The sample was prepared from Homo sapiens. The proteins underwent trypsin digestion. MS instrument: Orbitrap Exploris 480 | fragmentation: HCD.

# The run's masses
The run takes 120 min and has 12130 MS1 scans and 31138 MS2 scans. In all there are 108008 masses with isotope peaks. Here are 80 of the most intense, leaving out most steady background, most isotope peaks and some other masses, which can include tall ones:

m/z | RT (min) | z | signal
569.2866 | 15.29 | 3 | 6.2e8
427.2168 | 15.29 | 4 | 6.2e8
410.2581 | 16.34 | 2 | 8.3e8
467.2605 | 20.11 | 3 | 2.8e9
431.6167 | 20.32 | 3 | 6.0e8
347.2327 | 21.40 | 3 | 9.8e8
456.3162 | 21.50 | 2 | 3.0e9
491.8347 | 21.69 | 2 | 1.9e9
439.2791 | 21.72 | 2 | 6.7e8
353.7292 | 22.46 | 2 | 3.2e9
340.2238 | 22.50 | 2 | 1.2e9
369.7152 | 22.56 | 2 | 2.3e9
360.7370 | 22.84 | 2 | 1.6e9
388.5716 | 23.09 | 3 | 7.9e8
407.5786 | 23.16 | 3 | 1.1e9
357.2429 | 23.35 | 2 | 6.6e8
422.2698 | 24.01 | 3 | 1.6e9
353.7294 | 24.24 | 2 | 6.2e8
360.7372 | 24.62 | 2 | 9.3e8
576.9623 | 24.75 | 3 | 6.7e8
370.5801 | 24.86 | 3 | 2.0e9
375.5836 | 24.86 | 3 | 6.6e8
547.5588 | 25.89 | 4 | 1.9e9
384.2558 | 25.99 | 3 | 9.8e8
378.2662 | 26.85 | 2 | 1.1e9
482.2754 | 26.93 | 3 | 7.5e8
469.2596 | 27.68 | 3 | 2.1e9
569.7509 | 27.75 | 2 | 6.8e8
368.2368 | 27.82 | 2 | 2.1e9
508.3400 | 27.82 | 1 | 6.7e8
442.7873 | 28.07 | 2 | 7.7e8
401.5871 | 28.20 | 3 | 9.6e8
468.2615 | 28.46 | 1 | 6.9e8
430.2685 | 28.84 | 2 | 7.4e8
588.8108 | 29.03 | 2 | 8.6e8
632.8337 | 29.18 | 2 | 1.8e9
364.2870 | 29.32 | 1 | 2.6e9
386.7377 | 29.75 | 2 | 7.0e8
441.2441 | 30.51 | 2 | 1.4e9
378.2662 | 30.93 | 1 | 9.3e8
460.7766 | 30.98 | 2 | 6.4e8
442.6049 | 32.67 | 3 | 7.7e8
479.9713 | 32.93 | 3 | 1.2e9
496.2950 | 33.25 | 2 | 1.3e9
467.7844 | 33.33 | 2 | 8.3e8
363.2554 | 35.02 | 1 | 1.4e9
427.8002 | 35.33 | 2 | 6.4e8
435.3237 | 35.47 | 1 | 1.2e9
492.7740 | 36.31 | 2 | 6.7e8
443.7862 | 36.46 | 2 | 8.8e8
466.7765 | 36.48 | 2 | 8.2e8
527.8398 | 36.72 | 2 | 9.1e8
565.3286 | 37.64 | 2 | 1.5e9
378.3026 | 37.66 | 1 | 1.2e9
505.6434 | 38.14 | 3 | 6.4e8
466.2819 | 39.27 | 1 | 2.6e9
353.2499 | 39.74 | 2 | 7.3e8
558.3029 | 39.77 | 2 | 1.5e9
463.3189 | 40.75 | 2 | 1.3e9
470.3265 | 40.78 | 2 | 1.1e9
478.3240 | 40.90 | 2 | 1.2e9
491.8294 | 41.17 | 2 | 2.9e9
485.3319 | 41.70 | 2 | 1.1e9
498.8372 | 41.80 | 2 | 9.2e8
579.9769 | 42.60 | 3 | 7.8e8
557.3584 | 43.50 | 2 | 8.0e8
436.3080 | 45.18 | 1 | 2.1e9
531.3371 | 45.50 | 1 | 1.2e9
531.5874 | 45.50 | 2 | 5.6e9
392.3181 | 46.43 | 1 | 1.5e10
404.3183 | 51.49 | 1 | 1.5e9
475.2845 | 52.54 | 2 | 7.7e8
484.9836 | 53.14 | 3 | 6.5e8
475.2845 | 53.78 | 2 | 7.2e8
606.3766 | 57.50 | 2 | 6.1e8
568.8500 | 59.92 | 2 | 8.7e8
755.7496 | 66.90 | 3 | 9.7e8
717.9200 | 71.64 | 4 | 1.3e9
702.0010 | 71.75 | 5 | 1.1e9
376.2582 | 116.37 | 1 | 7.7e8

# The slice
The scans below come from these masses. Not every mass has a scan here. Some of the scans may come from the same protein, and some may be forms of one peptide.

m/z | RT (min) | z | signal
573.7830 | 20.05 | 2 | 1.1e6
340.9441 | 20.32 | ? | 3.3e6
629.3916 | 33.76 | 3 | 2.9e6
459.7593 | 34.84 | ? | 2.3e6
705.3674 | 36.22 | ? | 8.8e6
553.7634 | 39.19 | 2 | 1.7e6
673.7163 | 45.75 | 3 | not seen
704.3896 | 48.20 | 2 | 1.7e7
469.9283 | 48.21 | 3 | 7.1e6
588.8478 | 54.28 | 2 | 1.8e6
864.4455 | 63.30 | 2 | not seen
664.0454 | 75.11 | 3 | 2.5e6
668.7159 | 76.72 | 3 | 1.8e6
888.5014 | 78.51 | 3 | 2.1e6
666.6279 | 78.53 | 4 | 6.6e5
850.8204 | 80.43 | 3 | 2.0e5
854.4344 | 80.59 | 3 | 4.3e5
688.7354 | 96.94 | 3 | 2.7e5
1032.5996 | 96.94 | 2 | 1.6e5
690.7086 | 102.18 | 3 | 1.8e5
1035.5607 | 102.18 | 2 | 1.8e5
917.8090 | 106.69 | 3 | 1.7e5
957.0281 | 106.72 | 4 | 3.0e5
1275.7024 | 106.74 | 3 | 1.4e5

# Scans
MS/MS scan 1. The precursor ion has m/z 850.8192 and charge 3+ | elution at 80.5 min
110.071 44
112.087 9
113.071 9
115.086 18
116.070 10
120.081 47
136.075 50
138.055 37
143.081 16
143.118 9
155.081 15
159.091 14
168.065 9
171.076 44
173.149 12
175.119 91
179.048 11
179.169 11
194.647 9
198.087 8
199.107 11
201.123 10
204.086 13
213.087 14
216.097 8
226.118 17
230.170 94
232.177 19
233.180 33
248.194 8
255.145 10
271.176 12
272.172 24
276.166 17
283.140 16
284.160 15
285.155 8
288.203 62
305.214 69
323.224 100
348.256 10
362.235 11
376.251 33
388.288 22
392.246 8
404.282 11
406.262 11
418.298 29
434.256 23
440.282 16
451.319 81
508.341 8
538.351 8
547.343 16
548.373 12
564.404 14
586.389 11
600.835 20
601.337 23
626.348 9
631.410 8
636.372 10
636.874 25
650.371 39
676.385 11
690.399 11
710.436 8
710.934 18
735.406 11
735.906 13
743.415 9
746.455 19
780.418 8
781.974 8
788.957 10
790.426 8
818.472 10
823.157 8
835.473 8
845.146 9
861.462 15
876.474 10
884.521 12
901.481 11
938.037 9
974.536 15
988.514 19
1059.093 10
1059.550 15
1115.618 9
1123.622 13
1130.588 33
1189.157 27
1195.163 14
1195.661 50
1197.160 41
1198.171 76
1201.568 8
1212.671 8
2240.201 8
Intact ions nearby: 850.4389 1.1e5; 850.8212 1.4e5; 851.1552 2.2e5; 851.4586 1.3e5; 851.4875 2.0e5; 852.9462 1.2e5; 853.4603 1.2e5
ID: no confident match

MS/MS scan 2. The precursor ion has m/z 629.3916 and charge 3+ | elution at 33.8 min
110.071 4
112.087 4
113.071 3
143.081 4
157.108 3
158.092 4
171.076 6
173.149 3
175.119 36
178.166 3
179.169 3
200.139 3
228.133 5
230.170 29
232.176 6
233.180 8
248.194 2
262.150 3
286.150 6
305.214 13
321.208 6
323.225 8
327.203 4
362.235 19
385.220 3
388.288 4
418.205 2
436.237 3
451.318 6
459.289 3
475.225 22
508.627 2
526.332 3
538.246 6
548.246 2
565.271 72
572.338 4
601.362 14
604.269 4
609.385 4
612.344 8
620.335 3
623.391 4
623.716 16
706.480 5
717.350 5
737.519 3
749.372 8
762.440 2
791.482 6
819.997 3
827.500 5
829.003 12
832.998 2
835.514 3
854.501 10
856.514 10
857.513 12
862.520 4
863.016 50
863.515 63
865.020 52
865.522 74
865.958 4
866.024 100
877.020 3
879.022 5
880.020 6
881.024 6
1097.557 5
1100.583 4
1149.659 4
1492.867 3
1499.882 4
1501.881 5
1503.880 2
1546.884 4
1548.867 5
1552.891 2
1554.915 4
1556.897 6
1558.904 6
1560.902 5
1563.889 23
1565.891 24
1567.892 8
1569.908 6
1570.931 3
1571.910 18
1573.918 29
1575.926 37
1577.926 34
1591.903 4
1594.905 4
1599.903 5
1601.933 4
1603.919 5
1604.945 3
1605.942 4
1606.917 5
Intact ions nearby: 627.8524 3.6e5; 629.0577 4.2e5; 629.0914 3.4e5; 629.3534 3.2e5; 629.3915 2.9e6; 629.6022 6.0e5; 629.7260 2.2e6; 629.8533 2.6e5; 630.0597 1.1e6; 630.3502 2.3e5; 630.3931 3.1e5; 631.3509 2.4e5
ID: [TMTpro]-K[TMTpro]K[TMTpro]LEGGGER (confidence 90%)
From: Histone H1.10 (H1-10, Q92522)
Assignments: 112.087 imm(R-NH3) | 157.108 y1-H2O+ | 158.092 y1-NH3+ | 175.119 y1+ | 286.150 y2-H2O+ | 305.214 intact tag | 418.205 y4+ | 475.225 y5+ | 604.269 y6+ | 623.391 precursor-H2O+++ | 623.716 precursor-NH3+++ | 706.480 b4++ | 717.350 y7+ | 737.519 b1+ | 856.514 b8++ | 1149.659 y8+

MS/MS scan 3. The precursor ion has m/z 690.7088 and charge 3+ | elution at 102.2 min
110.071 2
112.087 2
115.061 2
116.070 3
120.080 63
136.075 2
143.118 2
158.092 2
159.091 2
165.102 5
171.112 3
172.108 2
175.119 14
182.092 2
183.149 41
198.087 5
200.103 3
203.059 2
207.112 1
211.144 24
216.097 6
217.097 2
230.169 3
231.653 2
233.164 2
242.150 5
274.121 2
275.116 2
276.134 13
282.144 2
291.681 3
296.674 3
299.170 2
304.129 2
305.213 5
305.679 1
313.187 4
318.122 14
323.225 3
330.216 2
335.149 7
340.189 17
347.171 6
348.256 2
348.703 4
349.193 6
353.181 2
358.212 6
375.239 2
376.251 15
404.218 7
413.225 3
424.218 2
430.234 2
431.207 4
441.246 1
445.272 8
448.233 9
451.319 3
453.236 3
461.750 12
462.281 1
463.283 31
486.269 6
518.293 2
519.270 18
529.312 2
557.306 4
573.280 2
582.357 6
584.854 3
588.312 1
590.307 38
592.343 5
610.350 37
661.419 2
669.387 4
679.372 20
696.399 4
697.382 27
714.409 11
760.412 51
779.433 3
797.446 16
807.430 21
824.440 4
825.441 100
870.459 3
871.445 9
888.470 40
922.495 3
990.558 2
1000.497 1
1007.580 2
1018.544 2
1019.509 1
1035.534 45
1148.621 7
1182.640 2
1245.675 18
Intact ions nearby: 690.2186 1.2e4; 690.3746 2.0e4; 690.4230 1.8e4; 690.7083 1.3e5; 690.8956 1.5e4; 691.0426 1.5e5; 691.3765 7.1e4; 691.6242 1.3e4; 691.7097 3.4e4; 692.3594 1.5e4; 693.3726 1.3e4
ID: [TMTpro]-ASFSQPLFQAVAAIC[Carbamidomethyl]R (confidence 99%)
From: Fermitin family homolog 3 (FERMT3, Q86UX7)
Assignments: 112.087 imm(R-NH3) | 120.080 imm(F) | 143.118 internal AV-CO | 158.092 y1-NH3+ | 171.112 internal AV | 172.108 internal QA-CO | 175.119 y1+ | 183.149 internal PL-CO | 198.087 internal SQ-H2O | 200.103 internal QA | 211.144 internal PL | 216.097 internal SQ | 242.150 internal AVA | 274.121 internal IC[Carbamidomethyl] | 276.134 internal FQ | 299.170 internal QAV | 305.213 intact tag | 313.187 internal AVAA | 318.122 y2-NH3+ | 335.149 y2+ | 347.171 internal FQA | 348.256 a1+ | 358.212 internal PLF | 376.251 b1+ | 431.207 y3-NH3+ | 445.272 b2-H2O+ | 448.233 y3+ | 463.283 b2+ | 486.269 internal QPLF | 519.270 y4+ | 557.306 internal PLFQA | 573.280 y5-NH3+ | 582.357 a3+ | 590.307 y5+ | 592.343 b3-H2O+ | 610.350 b3+ | 669.387 a4+ | 679.372 b4-H2O+ | 697.382 b4+ | 760.412 y7+ | 797.446 a5+ | 807.430 b5-H2O+ | 825.441 b5+ | 871.445 y8-NH3+ | 888.470 y8+ | 922.495 b6+ | 1018.544 b7-NH3+ | 1035.534 y9+ | 1148.621 y10+ | 1182.640 b8+ | 1245.675 y11+

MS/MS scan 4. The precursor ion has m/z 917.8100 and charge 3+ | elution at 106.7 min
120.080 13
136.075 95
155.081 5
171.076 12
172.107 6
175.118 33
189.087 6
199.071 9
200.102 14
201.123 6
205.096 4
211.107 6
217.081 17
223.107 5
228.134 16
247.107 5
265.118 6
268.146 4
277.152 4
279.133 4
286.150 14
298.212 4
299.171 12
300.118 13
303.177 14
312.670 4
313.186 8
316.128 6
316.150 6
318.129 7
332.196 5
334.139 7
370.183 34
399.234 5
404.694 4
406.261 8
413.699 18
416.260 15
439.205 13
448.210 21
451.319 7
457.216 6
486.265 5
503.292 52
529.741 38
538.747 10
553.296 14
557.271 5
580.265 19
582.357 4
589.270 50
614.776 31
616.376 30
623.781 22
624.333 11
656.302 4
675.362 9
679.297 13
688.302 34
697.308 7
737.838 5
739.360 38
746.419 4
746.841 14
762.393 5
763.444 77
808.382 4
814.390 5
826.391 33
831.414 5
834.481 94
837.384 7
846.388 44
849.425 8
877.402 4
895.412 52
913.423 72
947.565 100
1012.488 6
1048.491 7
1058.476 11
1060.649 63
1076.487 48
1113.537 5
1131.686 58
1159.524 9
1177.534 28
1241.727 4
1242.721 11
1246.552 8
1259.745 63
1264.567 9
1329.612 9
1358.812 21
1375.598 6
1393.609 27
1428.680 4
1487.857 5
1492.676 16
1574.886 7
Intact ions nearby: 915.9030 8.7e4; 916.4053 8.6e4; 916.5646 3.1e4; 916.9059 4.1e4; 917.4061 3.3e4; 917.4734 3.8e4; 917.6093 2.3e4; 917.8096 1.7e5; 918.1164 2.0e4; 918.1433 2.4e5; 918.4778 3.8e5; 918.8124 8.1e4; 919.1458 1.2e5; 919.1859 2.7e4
ID: [TMTpro]-TM[Oxidation]ADSSYTSEVQAILAFLSLQR (confidence 99%)
From: Fermitin family homolog 3 (FERMT3, Q86UX7)
Assignments: 120.080 imm(F) | 136.075 imm(Y) | 171.076 internal TS-H2O | 172.107 internal QA-CO | 175.118 y1+ | 189.087 internal TS | 199.071 internal SE-H2O | 200.102 internal QA | 201.123 internal LS | 217.081 internal SE | 228.134 internal VQ | 247.107 internal YT-H2O | 265.118 internal YT | 286.150 y2-NH3+ | 298.212 internal AIL | 299.171 internal VQA | 300.118 internal TSE-H2O | 303.177 y2+ | 313.186 internal QAI | 316.150 internal SEV | 318.129 internal TSE | 332.196 internal LAF | 399.234 y3-NH3+ | 406.261 b1+ | 416.260 y3+ | 486.265 y4-NH3+ | 503.292 y4+ | 553.296 b2+ | 616.376 y5+ | 624.333 b3+ | 675.362 b4-CH4SO+ | 739.360 b4+ | 746.419 y6-NH3+ | 762.393 b5-CH4SO+ | 763.444 y6+ | 808.382 b5-H2O+ | 826.391 b5+ | 834.481 y7+ | 849.425 b6-CH4SO+ | 895.412 b6-H2O+ | 913.423 b6+ | 947.565 y8+ | 1012.488 b7-CH4SO+ | 1048.491 a7+ | 1058.476 b7-H2O+ | 1060.649 y9+ | 1076.487 b7+ | 1113.537 b8-CH4SO+ | 1131.686 y10+ | 1159.524 b8-H2O+ | 1177.534 b8+ | 1241.727 y11-H2O+ | 1242.721 y11-NH3+ | 1246.552 b9-H2O+ | 1259.745 y11+ | 1264.567 b9+ | 1329.612 b10-CH4SO+ | 1358.812 y12+ | 1375.598 b10-H2O+ | 1393.609 b10+ | 1428.680 b11-CH4SO+ | 1487.857 y13+ | 1492.676 b11+ | 1574.886 y14+

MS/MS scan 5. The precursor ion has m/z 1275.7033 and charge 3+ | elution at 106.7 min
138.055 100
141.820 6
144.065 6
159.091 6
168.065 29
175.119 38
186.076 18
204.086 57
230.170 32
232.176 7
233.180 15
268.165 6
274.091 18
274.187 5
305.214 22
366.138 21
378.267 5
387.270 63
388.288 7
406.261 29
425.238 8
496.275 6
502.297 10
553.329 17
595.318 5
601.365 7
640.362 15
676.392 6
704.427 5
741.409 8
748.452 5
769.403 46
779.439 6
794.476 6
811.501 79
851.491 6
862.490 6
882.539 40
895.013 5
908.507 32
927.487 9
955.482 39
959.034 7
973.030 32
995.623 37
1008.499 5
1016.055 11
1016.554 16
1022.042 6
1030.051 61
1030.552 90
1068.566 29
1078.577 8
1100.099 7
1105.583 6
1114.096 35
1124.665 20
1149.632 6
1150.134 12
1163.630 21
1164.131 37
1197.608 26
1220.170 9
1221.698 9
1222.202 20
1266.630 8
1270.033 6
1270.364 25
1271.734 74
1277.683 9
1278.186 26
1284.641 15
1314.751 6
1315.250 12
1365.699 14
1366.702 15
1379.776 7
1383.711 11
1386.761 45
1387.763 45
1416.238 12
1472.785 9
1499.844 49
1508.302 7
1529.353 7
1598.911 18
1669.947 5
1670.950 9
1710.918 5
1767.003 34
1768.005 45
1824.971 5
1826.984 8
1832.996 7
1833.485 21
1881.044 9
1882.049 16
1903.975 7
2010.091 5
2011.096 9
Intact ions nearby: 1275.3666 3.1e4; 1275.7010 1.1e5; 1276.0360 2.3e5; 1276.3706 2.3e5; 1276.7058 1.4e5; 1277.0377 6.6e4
ID: [TMTpro]-TFSEWLESVK[TMTpro]ENPAVIDFELAPIVDLVR (confidence 99%)
From: Complement component C6 (C6, P13671)
Assignments: 159.091 imm(W) | 175.119 y1+ | 268.165 internal PAV | 274.187 y2+ | 305.214 intact tag | 378.267 a1+ | 387.270 y3+ | 406.261 b1+ | 425.238 internal PIVD | 496.275 internal PAVID | 502.297 y4+ | 553.329 b2+ | 601.365 y5+ | 640.362 b3+ | 676.392 internal K[TMTpro]EN | 741.409 a4+ | 748.452 internal ESVK[TMTpro] | 769.403 b4+ | 794.476 y7-NH3+ | 811.501 y7+ | 882.539 y8+ | 908.507 b10++ | 927.487 a5+ | 955.482 b5+ | 973.030 b11++ | 995.623 y9+ | 1030.051 b12++ | 1030.552 b12++ iso1 | 1068.566 b6+ | 1078.577 b13++ | 1105.583 b14-NH3++ | 1114.096 b14++ | 1124.665 y10+ | 1163.630 b15++ | 1164.131 b15++ iso1 | 1197.608 b7+ | 1220.170 b16++ | 1221.698 y19++ | 1222.202 y19++ iso1 | 1266.630 b8-H2O+ | 1270.033 precursor-NH3+++ | 1270.364 precursor-NH3+++ iso1 | 1271.734 y11+ | 1277.683 b17++ | 1278.186 b17++ iso1 | 1284.641 b8+ | 1314.751 y21++ | 1315.250 y21++ iso1 | 1365.699 b9-H2O+ | 1366.702 b9-H2O+ iso1 | 1383.711 b9+ | 1386.761 y12+ | 1387.763 y12+ iso1 | 1499.844 y13+ | 1598.911 y14+ | 1669.947 y15+ | 1670.950 y15+ iso1 | 1710.918 b25-H2O++ | 1767.003 y16+ | 1768.005 y16+ iso1 | 1881.044 y17+ | 1882.049 y17+ iso1 | 2010.091 y18+ | 2011.096 y18+ iso1

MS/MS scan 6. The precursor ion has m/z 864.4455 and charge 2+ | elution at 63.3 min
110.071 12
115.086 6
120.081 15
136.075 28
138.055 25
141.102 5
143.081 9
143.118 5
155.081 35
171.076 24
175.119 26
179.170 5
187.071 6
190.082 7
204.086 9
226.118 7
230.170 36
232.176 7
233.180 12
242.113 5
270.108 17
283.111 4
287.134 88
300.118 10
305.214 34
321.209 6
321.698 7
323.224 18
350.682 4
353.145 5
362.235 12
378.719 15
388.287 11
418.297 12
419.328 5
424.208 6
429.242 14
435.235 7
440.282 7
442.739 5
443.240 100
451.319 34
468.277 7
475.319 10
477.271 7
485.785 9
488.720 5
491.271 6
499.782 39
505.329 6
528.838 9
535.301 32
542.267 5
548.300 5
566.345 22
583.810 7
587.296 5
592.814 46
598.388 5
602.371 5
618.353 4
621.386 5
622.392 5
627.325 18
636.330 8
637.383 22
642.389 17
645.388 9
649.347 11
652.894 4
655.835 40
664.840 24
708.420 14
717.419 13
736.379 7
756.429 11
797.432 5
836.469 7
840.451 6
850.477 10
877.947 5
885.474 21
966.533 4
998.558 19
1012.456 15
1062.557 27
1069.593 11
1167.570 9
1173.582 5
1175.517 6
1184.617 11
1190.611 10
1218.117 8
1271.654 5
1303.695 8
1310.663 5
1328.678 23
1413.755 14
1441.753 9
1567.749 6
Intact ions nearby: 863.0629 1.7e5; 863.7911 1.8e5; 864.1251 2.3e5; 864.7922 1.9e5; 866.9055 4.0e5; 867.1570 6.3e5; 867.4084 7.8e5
ID: [TMTpro]-LSHNELADSGIPGN (confidence 99%)
From: Lumican (LUM, P51884)
Assignments: 110.071 imm(H) | 190.082 y2+ | 270.108 y3-NH3+ | 287.134 y3+ | 305.214 intact tag | 418.297 b1+ | 505.329 b2+ | 535.301 b7++ | 583.810 b8-H2O++ | 592.814 b8++ | 627.325 b9-H2O++ | 636.330 b9++ | 642.389 b3+ | 655.835 b10-H2O++ | 664.840 b10++ | 756.429 b4+ | 885.474 b5+ | 998.558 b6+ | 1069.593 b7+ | 1184.617 b8+ | 1271.654 b9+ | 1310.663 b10-H2O+ | 1328.678 b10+ | 1413.755 a11+ | 1441.753 b11+

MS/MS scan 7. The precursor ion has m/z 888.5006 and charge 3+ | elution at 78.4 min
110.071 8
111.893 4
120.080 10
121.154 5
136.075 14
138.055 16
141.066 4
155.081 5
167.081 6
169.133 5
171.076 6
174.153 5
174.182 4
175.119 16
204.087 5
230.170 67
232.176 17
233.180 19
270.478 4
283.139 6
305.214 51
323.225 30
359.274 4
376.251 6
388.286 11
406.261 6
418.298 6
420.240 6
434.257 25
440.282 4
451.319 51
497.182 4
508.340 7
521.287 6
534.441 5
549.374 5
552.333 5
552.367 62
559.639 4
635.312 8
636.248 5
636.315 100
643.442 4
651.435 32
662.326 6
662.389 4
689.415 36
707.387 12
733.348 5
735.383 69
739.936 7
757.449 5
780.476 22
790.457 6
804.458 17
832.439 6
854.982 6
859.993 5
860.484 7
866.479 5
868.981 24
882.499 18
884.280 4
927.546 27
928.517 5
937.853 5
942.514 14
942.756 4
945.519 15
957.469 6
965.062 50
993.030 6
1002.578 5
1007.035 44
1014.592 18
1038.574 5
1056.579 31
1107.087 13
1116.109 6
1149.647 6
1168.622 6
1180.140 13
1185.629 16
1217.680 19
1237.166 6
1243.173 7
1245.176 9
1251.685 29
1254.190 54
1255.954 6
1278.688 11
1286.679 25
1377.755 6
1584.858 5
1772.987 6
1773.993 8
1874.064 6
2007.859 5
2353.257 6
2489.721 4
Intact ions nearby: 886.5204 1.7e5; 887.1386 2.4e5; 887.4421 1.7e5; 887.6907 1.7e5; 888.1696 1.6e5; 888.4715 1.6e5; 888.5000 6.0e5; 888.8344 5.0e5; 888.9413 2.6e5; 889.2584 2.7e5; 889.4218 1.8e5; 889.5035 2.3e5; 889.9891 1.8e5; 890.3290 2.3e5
ID: [TMTpro]-ESDVPLK[TMTpro]TEEFEVTK[TMTpro] (confidence 99%)
From: Myeloid-derived growth factor (MYDGF, Q969H8)
Assignments: 120.080 imm(F) | 305.214 intact tag | 406.261 a1+ | 434.257 b1+ | 451.319 y1+ | 521.287 b2+ | 552.367 y2+ | 636.315 b3+ | 643.442 internal PLK[TMTpro] | 651.435 y3+ | 689.415 b7++ | 707.387 a4+ | 735.383 b4+ | 739.936 b8++ | 780.476 y4+ | 804.458 b9++ | 832.439 b5+ | 859.993 y9++ | 868.981 b10++ | 882.499 precursor-H2O+++ | 927.546 y5+ | 942.514 b11++ | 945.519 b6+ | 965.062 y11++ | 1002.578 internal PLK[TMTpro]TEE | 1007.035 b12++ | 1014.592 y12++ | 1038.574 y6-H2O+ | 1056.579 y6+ | 1107.087 b14++ | 1185.629 y7+ | 1286.679 y8+

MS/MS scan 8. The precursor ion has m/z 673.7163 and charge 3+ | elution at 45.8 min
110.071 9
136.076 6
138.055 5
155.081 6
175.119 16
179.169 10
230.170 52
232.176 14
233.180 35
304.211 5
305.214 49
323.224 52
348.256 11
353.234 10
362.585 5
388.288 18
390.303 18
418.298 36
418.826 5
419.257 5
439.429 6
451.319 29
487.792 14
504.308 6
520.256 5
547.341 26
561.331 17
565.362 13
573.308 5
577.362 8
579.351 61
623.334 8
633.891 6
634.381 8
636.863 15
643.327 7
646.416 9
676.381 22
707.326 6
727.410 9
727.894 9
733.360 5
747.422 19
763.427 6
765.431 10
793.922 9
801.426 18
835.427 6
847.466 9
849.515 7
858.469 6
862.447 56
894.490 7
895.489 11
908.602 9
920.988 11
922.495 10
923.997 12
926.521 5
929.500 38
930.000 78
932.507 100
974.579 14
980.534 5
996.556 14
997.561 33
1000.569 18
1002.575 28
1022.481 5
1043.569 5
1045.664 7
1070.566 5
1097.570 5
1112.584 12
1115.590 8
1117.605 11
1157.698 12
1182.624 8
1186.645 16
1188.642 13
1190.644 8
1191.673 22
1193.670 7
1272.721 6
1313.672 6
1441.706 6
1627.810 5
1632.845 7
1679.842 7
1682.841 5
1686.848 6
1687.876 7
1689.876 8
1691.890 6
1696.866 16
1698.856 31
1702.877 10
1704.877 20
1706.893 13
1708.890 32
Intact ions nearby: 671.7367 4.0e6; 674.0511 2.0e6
ID: [TMTpro]-IEEADC[Carbamidomethyl]K[TMTpro]NK[TMTpro] (confidence 99%)
From: Complement component C6 (C6, P13671)
Assignments: 305.214 intact tag | 390.303 a1+ | 418.298 b1+ | 451.319 y1+ | 547.341 b2+ | 565.362 y2+ | 579.351 y4++ | 636.863 y5++ | 676.381 b3+ | 727.894 b7++ | 747.422 b4+ | 801.426 y8++ | 862.447 b5+ | 1022.481 b6+ | 1157.698 y4+ | 1272.721 y5+

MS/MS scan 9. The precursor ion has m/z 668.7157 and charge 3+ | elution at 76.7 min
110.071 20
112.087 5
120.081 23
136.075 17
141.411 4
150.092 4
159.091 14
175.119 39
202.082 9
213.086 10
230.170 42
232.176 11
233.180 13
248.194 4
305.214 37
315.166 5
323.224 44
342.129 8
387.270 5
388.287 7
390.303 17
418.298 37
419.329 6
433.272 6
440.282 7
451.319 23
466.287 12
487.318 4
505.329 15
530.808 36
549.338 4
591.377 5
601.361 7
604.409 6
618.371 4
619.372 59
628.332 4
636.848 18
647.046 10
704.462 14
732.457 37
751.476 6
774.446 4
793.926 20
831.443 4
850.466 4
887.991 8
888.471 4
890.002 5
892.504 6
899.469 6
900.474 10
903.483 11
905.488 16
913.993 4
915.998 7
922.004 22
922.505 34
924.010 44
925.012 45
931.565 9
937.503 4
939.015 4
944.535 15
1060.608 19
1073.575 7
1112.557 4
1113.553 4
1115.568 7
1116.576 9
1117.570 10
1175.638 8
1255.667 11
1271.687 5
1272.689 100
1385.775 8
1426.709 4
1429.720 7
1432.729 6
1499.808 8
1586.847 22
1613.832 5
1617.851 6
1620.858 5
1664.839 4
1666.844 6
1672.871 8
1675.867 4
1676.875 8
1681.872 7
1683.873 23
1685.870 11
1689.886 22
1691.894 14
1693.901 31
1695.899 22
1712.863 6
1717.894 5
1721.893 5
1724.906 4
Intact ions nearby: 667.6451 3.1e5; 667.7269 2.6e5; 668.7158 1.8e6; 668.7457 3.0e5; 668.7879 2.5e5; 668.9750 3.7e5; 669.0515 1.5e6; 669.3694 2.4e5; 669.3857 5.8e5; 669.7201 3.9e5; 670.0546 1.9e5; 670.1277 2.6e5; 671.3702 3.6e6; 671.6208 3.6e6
ID: [TMTpro]-ISNIPDEYFK[TMTpro]R[Methyl] (confidence 55%); anything else (confidence 45%)
From: Lumican (LUM, P51884), if the peptide is right
Assignments: 120.081 imm(F) | 136.075 imm(Y) | 305.214 intact tag | 315.166 internal SNI | 342.129 internal PDE | 390.303 a1+ | 418.298 b1+ | 466.287 y4++ | 487.318 b2-H2O+ | 505.329 b2+ | 530.808 y5++ | 591.377 a3+ | 601.361 b3-H2O+ | 604.409 y2-NH3+ | 619.372 b3+ | 628.332 y7-NH3++ | 636.848 y7++ | 704.462 a4+ | 732.457 b4+ | 751.476 y3-NH3+ | 793.926 y10++ | 931.565 y4+ | 944.535 b6+ | 1060.608 y5+ | 1073.575 b7+ | 1175.638 y6+ | 1255.667 y7-NH3+ | 1272.689 y7+ | 1385.775 y8+ | 1499.808 y9+ | 1586.847 y10+

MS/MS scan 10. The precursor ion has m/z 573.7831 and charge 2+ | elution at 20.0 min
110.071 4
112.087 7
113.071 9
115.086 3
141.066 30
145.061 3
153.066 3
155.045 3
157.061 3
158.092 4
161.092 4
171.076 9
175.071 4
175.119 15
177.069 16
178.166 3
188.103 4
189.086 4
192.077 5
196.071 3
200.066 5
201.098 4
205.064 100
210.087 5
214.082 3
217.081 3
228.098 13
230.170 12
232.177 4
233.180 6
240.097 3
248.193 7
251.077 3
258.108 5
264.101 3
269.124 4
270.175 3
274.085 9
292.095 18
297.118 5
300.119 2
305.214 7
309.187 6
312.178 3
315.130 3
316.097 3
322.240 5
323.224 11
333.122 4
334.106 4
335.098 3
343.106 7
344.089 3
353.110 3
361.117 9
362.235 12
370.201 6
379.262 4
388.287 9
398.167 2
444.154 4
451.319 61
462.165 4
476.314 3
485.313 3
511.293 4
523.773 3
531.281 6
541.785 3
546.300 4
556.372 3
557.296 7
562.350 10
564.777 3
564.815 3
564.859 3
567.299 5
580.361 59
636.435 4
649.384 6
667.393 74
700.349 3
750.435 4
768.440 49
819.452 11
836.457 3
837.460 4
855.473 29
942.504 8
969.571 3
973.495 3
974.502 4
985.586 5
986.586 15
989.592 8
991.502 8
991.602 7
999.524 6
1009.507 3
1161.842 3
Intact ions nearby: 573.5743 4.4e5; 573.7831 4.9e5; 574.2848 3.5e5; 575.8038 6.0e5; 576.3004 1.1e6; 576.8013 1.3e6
ID: M[Oxidation]GSSTSEK[TMTpro] (confidence 99%)
From: Complement component C6 (C6, P13671)
Assignments: 141.066 b2-CH4SO+ | 145.061 internal GS | 157.061 internal SS-H2O | 161.092 internal ST-CO | 171.076 internal ST-H2O | 175.071 internal SS | 177.069 a2+ | 189.086 internal ST | 205.064 b2+ | 217.081 internal SE | 228.098 b3-CH4SO+ | 264.101 a3+ | 274.085 b3-H2O+ | 292.095 b3+ | 305.214 intact tag | 315.130 b4-CH4SO+ | 361.117 b4-H2O+ | 451.319 y1+ | 462.165 b5-H2O+ | 541.785 precursor-CH4SO++ | 562.350 y2-H2O+ | 564.777 precursor-H2O++ | 580.361 y2+ | 649.384 y3-H2O+ | 667.393 y3+ | 750.435 y4-H2O+ | 768.440 y4+ | 837.460 y5-H2O+ | 855.473 y5+ | 942.504 y6+ | 999.524 y7+

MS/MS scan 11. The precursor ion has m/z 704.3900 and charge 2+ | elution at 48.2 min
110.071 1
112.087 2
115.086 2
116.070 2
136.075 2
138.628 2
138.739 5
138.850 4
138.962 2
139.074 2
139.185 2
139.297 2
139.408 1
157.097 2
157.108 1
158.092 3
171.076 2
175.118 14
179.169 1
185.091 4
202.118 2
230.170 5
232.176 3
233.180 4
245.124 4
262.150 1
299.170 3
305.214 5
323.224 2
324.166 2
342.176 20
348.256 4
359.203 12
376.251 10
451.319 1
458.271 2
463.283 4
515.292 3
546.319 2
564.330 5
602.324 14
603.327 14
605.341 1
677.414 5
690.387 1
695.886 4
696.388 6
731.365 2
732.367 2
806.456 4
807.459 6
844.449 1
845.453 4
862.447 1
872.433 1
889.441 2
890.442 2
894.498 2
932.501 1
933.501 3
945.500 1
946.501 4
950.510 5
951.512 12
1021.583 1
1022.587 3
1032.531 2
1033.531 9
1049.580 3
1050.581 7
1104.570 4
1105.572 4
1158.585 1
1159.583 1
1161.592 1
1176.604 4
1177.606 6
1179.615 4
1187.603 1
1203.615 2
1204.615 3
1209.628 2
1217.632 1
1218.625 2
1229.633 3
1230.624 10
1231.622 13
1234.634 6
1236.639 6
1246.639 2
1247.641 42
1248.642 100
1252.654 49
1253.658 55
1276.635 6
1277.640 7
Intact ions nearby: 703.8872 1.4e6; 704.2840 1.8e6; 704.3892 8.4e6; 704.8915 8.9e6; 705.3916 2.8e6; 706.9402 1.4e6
ID: [TMTpro]-ASTLESGVPSR (confidence 99%)
Assignments: 112.087 imm(R-NH3) | 157.108 y1-H2O+ | 158.092 y1-NH3+ | 175.118 y1+ | 245.124 y2-NH3+ | 262.150 y2+ | 305.214 intact tag | 342.176 y3-NH3+ | 348.256 a1+ | 359.203 y3+ | 376.251 b1+ | 458.271 y4+ | 463.283 b2+ | 515.292 y5+ | 546.319 b3-H2O+ | 564.330 b3+ | 602.324 y6+ | 677.414 b4+ | 731.365 y7+ | 806.456 b5+ | 844.449 y8+ | 932.501 b7-H2O+ | 945.500 y9+ | 950.510 b7+ | 1021.583 a8+ | 1032.531 y10+ | 1049.580 b8+

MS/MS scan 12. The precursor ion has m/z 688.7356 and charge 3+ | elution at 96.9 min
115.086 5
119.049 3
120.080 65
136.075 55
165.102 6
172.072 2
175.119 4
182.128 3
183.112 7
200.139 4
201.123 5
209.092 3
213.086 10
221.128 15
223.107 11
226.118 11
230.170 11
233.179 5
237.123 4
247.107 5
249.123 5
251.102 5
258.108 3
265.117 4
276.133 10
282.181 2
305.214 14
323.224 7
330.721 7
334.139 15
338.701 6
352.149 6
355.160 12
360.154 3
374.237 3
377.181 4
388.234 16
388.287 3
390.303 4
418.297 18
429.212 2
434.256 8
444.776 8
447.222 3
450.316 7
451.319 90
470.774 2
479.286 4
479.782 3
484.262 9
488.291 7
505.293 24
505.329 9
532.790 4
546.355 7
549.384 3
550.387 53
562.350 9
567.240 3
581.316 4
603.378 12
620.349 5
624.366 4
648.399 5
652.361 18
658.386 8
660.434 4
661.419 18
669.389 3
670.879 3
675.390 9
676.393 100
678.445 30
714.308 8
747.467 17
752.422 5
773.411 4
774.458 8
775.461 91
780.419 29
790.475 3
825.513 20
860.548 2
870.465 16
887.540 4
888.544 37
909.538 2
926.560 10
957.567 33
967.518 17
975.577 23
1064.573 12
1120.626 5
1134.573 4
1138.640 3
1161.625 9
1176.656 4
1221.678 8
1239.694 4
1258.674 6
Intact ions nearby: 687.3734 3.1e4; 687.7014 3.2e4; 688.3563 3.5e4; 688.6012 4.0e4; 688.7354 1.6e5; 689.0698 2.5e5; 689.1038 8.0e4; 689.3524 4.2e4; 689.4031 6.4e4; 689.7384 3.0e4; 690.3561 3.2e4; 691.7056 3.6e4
ID: [TMTpro]-LSGNVLSYTFQVK[TMTpro] (confidence 99%)
From: Complement component C7 (C7, P10643)
Assignments: 120.080 imm(F) | 136.075 imm(Y) | 172.072 internal GN | 183.112 internal LS-H2O | 201.123 internal LS | 221.128 internal TF-CO | 223.107 internal SY-CO | 237.123 internal YT-CO | 247.107 internal YT-H2O | 249.123 internal TF | 251.102 internal SY | 265.117 internal YT | 276.133 internal FQ | 305.214 intact tag | 334.139 internal SYT-H2O | 352.149 internal SYT | 377.181 internal TFQ | 390.303 a1+ | 418.297 b1+ | 451.319 y1+ | 505.329 b2+ | 550.387 y2+ | 562.350 b3+ | 648.399 a4+ | 658.386 b4-H2O+ | 660.434 y3-H2O+ | 661.419 y3-NH3+ | 676.393 b4+ | 678.445 y3+ | 747.467 a5+ | 775.461 b5+ | 825.513 y4+ | 860.548 a6+ | 888.544 b6+ | 909.538 y5-NH3+ | 926.560 y5+ | 957.567 b7-H2O+ | 975.577 b7+ | 1120.626 b8-H2O+ | 1138.640 b8+ | 1176.656 y7+ | 1221.678 b9-H2O+ | 1239.694 b9+

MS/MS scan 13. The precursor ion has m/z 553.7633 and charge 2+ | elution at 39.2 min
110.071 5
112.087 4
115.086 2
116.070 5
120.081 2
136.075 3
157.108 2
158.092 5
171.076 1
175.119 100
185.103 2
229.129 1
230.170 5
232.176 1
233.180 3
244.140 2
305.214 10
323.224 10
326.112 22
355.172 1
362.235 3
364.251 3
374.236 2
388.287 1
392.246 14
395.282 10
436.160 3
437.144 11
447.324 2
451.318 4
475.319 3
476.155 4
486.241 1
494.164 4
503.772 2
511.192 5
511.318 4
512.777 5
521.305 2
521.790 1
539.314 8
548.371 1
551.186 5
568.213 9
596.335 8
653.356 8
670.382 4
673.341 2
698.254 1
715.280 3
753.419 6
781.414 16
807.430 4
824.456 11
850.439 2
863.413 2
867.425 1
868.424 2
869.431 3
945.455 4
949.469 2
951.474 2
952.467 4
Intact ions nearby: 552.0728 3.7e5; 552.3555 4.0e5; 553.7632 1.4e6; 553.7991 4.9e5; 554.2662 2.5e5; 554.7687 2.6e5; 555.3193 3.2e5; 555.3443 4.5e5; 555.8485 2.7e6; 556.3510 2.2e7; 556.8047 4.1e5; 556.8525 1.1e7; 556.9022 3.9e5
ID: [TMTpro]-SFGGQC[Trioxidation]R (confidence 90%)
From: Complement component C7 (C7, P10643)
Assignments: 112.087 imm(R-NH3) | 120.081 imm(F) | 157.108 y1-H2O+ | 158.092 y1-NH3+ | 175.119 y1+ | 305.214 intact tag | 326.112 y2+ | 364.251 a1+ | 392.246 b1+ | 436.160 y3-H2O+ | 437.144 y3-NH3+ | 494.164 y4-NH3+ | 511.192 y4+ | 511.318 a2+ | 521.305 b2-H2O+ | 539.314 b2+ | 551.186 y5-NH3+ | 568.213 y5+ | 596.335 b3+ | 653.356 b4+ | 698.254 y6-NH3+ | 715.280 y6+ | 753.419 a5+ | 781.414 b5+

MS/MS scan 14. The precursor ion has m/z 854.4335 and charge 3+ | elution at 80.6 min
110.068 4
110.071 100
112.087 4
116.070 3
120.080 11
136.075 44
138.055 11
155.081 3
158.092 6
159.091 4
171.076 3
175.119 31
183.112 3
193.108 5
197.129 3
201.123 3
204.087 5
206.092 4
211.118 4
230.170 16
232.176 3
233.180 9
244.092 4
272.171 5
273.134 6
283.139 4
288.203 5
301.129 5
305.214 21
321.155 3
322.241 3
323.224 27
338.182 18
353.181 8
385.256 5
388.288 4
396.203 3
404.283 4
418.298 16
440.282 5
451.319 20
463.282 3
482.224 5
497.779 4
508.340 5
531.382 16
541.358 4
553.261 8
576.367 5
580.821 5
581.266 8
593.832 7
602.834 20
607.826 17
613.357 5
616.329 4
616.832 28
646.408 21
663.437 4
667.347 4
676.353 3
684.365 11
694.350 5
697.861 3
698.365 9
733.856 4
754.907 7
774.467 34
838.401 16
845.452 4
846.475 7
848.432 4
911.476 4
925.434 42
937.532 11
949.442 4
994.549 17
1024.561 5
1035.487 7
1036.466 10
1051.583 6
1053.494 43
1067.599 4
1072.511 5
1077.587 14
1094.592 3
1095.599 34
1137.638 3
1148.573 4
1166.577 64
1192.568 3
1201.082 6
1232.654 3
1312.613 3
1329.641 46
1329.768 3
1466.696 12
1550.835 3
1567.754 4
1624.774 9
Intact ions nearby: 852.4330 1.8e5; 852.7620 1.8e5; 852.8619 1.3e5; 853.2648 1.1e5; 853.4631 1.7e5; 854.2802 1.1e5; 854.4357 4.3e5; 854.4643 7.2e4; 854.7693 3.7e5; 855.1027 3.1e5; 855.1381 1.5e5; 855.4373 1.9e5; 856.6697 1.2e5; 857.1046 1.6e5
ID: [TMTpro]-LIDQYGTHYLQSGSLGGEYR (confidence 99%)
From: Complement component C7 (C7, P10643)
Assignments: 110.071 imm(H) | 112.087 imm(R-NH3) | 136.075 imm(Y) | 158.092 y1-NH3+ | 175.119 y1+ | 183.112 internal SL-H2O | 201.123 internal SL | 244.092 internal DQ | 273.134 internal HY-CO | 301.129 internal HY | 305.214 intact tag | 321.155 y2-NH3+ | 338.182 y2+ | 418.298 b1+ | 531.382 b2+ | 581.266 y5+ | 607.826 b8-H2O++ | 616.832 b8++ | 646.408 b3+ | 694.350 y6+ | 698.365 b9++ | 733.856 y13++ | 754.907 b10++ | 774.467 b4+ | 838.401 y8+ | 848.432 precursor-H2O+++ | 925.434 y9+ | 937.532 b5+ | 949.442 y17-H2O++ | 994.549 b6+ | 1035.487 y10-H2O+ | 1036.466 y10-NH3+ | 1053.494 y10+ | 1067.599 a7+ | 1072.511 y19++ | 1077.587 b7-H2O+ | 1095.599 b7+ | 1148.573 y11-H2O+ | 1166.577 y11+ | 1232.654 b8+ | 1312.613 y12-NH3+ | 1329.641 y12+ | 1466.696 y13+ | 1567.754 y14+ | 1624.774 y15+

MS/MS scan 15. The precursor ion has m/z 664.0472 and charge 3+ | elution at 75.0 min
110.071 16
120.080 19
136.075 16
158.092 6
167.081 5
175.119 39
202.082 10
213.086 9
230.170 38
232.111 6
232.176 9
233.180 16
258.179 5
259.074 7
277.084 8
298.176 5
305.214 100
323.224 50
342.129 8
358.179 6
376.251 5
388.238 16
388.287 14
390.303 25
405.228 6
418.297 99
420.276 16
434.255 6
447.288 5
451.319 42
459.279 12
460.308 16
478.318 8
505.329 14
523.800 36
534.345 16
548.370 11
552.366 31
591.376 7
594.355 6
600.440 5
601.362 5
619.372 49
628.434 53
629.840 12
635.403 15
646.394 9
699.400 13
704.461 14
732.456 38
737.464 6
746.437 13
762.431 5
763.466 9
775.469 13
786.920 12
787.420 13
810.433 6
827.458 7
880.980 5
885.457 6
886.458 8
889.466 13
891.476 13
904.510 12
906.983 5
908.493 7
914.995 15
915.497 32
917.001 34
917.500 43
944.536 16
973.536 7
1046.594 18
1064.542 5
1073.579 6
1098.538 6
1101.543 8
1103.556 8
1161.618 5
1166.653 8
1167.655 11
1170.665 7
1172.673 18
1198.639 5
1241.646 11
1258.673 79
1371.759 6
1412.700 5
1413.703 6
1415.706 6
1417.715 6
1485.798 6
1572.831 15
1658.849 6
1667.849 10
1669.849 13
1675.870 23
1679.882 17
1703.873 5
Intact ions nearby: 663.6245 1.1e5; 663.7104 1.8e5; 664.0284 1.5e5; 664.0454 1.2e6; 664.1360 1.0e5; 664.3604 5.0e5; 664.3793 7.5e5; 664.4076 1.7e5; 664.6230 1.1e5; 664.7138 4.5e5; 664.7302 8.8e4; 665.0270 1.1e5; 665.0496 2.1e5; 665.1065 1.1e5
ID: [TMTpro]-ISNIPDEYFK[TMTpro]R (confidence 99%)
From: Lumican (LUM, P51884)
Assignments: 120.080 imm(F) | 136.075 imm(Y) | 158.092 y1-NH3+ | 175.119 y1+ | 305.214 intact tag | 342.129 internal PDE | 390.303 a1+ | 418.297 b1+ | 459.279 y4++ | 505.329 b2+ | 523.800 y5++ | 591.376 a3+ | 601.362 b3-H2O+ | 619.372 b3+ | 629.840 y7++ | 704.461 a4+ | 732.456 b4+ | 737.464 y3-NH3+ | 786.920 y10++ | 787.420 y10++ iso1 | 944.536 b6+ | 1046.594 y5+ | 1073.579 b7+ | 1161.618 y6+ | 1241.646 y7-NH3+ | 1258.673 y7+ | 1371.759 y8+ | 1485.798 y9+ | 1572.831 y10+

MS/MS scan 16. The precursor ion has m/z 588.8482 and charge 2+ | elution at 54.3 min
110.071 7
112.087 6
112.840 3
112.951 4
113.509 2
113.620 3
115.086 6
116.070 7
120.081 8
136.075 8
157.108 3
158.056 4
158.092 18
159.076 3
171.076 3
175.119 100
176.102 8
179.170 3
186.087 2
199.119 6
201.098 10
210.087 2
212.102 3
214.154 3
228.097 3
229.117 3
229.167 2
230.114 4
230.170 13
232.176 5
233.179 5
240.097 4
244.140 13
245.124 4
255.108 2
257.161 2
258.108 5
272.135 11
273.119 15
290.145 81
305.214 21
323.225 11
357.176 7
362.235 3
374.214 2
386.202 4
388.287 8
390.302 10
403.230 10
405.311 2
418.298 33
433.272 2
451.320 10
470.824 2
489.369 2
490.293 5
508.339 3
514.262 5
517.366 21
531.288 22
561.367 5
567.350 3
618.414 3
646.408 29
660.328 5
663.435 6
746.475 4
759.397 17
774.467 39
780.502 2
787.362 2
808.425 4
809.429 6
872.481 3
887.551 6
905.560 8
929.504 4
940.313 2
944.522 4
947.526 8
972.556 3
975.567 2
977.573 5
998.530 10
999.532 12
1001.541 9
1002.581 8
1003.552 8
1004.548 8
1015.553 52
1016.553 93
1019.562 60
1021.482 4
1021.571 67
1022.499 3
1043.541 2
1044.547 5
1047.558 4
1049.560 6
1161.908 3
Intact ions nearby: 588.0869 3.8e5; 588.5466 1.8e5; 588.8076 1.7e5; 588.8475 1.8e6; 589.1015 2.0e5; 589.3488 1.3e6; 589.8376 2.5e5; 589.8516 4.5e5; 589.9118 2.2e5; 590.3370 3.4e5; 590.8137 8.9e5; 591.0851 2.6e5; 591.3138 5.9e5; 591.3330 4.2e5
ID: [TMTpro]-IVEQIN[Deamidated]R (confidence 99%)
From: Fermitin family homolog 3 (FERMT3, Q86UX7)
Assignments: 112.087 imm(R-NH3) | 157.108 y1-H2O+ | 158.092 y1-NH3+ | 175.119 y1+ | 272.135 y2-H2O+ | 273.119 y2-NH3+ | 290.145 y2+ | 305.214 intact tag | 357.176 internal VEQ | 386.202 y3-NH3+ | 390.302 a1+ | 403.230 y3+ | 418.298 b1+ | 489.369 a2+ | 514.262 y4-NH3+ | 517.366 b2+ | 531.288 y4+ | 618.414 a3+ | 646.408 b3+ | 660.328 y5+ | 746.475 a4+ | 759.397 y6+ | 774.467 b4+ | 887.551 b5+ | 1002.581 b6+

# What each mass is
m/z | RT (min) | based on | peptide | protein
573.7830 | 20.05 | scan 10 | M[Oxidation]GSSTSEK[TMTpro] | C6
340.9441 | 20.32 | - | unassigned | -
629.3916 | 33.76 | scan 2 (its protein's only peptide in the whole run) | [TMTpro]-K[TMTpro]K[TMTpro]LEGGGER | H1-10 (rests on one peptide)
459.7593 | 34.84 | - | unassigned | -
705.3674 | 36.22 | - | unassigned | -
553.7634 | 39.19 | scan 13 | [TMTpro]-SFGGQC[Trioxidation]R | C7
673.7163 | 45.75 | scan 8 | [TMTpro]-IEEADC[Carbamidomethyl]K[TMTpro]NK[TMTpro] | C6
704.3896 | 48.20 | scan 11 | [TMTpro]-ASTLESGVPSR | -
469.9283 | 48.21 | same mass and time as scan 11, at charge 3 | [TMTpro]-ASTLESGVPSR | -
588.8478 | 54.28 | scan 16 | [TMTpro]-IVEQIN[Deamidated]R | FERMT3
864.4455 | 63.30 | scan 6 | [TMTpro]-LSHNELADSGIPGN | LUM
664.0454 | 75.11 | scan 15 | [TMTpro]-ISNIPDEYFK[TMTpro]R | LUM
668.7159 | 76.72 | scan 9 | [TMTpro]-ISNIPDEYFK[TMTpro]R[Methyl] (uncertain) | LUM, if the peptide is right
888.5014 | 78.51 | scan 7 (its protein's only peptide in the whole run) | [TMTpro]-ESDVPLK[TMTpro]TEEFEVTK[TMTpro] | MYDGF (rests on one peptide)
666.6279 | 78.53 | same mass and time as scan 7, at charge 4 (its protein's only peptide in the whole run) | [TMTpro]-ESDVPLK[TMTpro]TEEFEVTK[TMTpro] | MYDGF (rests on one peptide)
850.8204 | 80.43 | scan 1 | unassigned | -
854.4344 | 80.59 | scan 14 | [TMTpro]-LIDQYGTHYLQSGSLGGEYR | C7
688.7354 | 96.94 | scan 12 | [TMTpro]-LSGNVLSYTFQVK[TMTpro] | C7
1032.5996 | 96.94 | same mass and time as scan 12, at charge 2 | [TMTpro]-LSGNVLSYTFQVK[TMTpro] | C7
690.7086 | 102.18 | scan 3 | [TMTpro]-ASFSQPLFQAVAAIC[Carbamidomethyl]R | FERMT3
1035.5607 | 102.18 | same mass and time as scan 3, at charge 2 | [TMTpro]-ASFSQPLFQAVAAIC[Carbamidomethyl]R | FERMT3
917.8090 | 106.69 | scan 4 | [TMTpro]-TM[Oxidation]ADSSYTSEVQAILAFLSLQR | FERMT3
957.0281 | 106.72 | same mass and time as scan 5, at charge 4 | [TMTpro]-TFSEWLESVK[TMTpro]ENPAVIDFELAPIVDLVR | C6
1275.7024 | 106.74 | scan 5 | [TMTpro]-TFSEWLESVK[TMTpro]ENPAVIDFELAPIVDLVR | C6

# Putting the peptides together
- Scans 3, 4 and 16: 3 peptides of Fermitin family homolog 3 (FERMT3, Q86UX7). These scans cover residues 49-55, 114-129 and 460-481 of its 667 residues.
- Scans 5, 8 and 10: 3 peptides of Complement component C6 (C6, P13671). These scans cover residues 135-143, 468-495 and 900-907 of its 934 residues.
- Scans 6 and 15: 2 peptides of Lumican (LUM, P51884). These scans cover residues 217-227 and 236-249 of its 338 residues. Scan 9 may belong here too.
- Scans 12, 13 and 14: 3 peptides of Complement component C7 (C7, P10643). These scans cover residues 160-166, 179-191 and 295-314 of its 843 residues.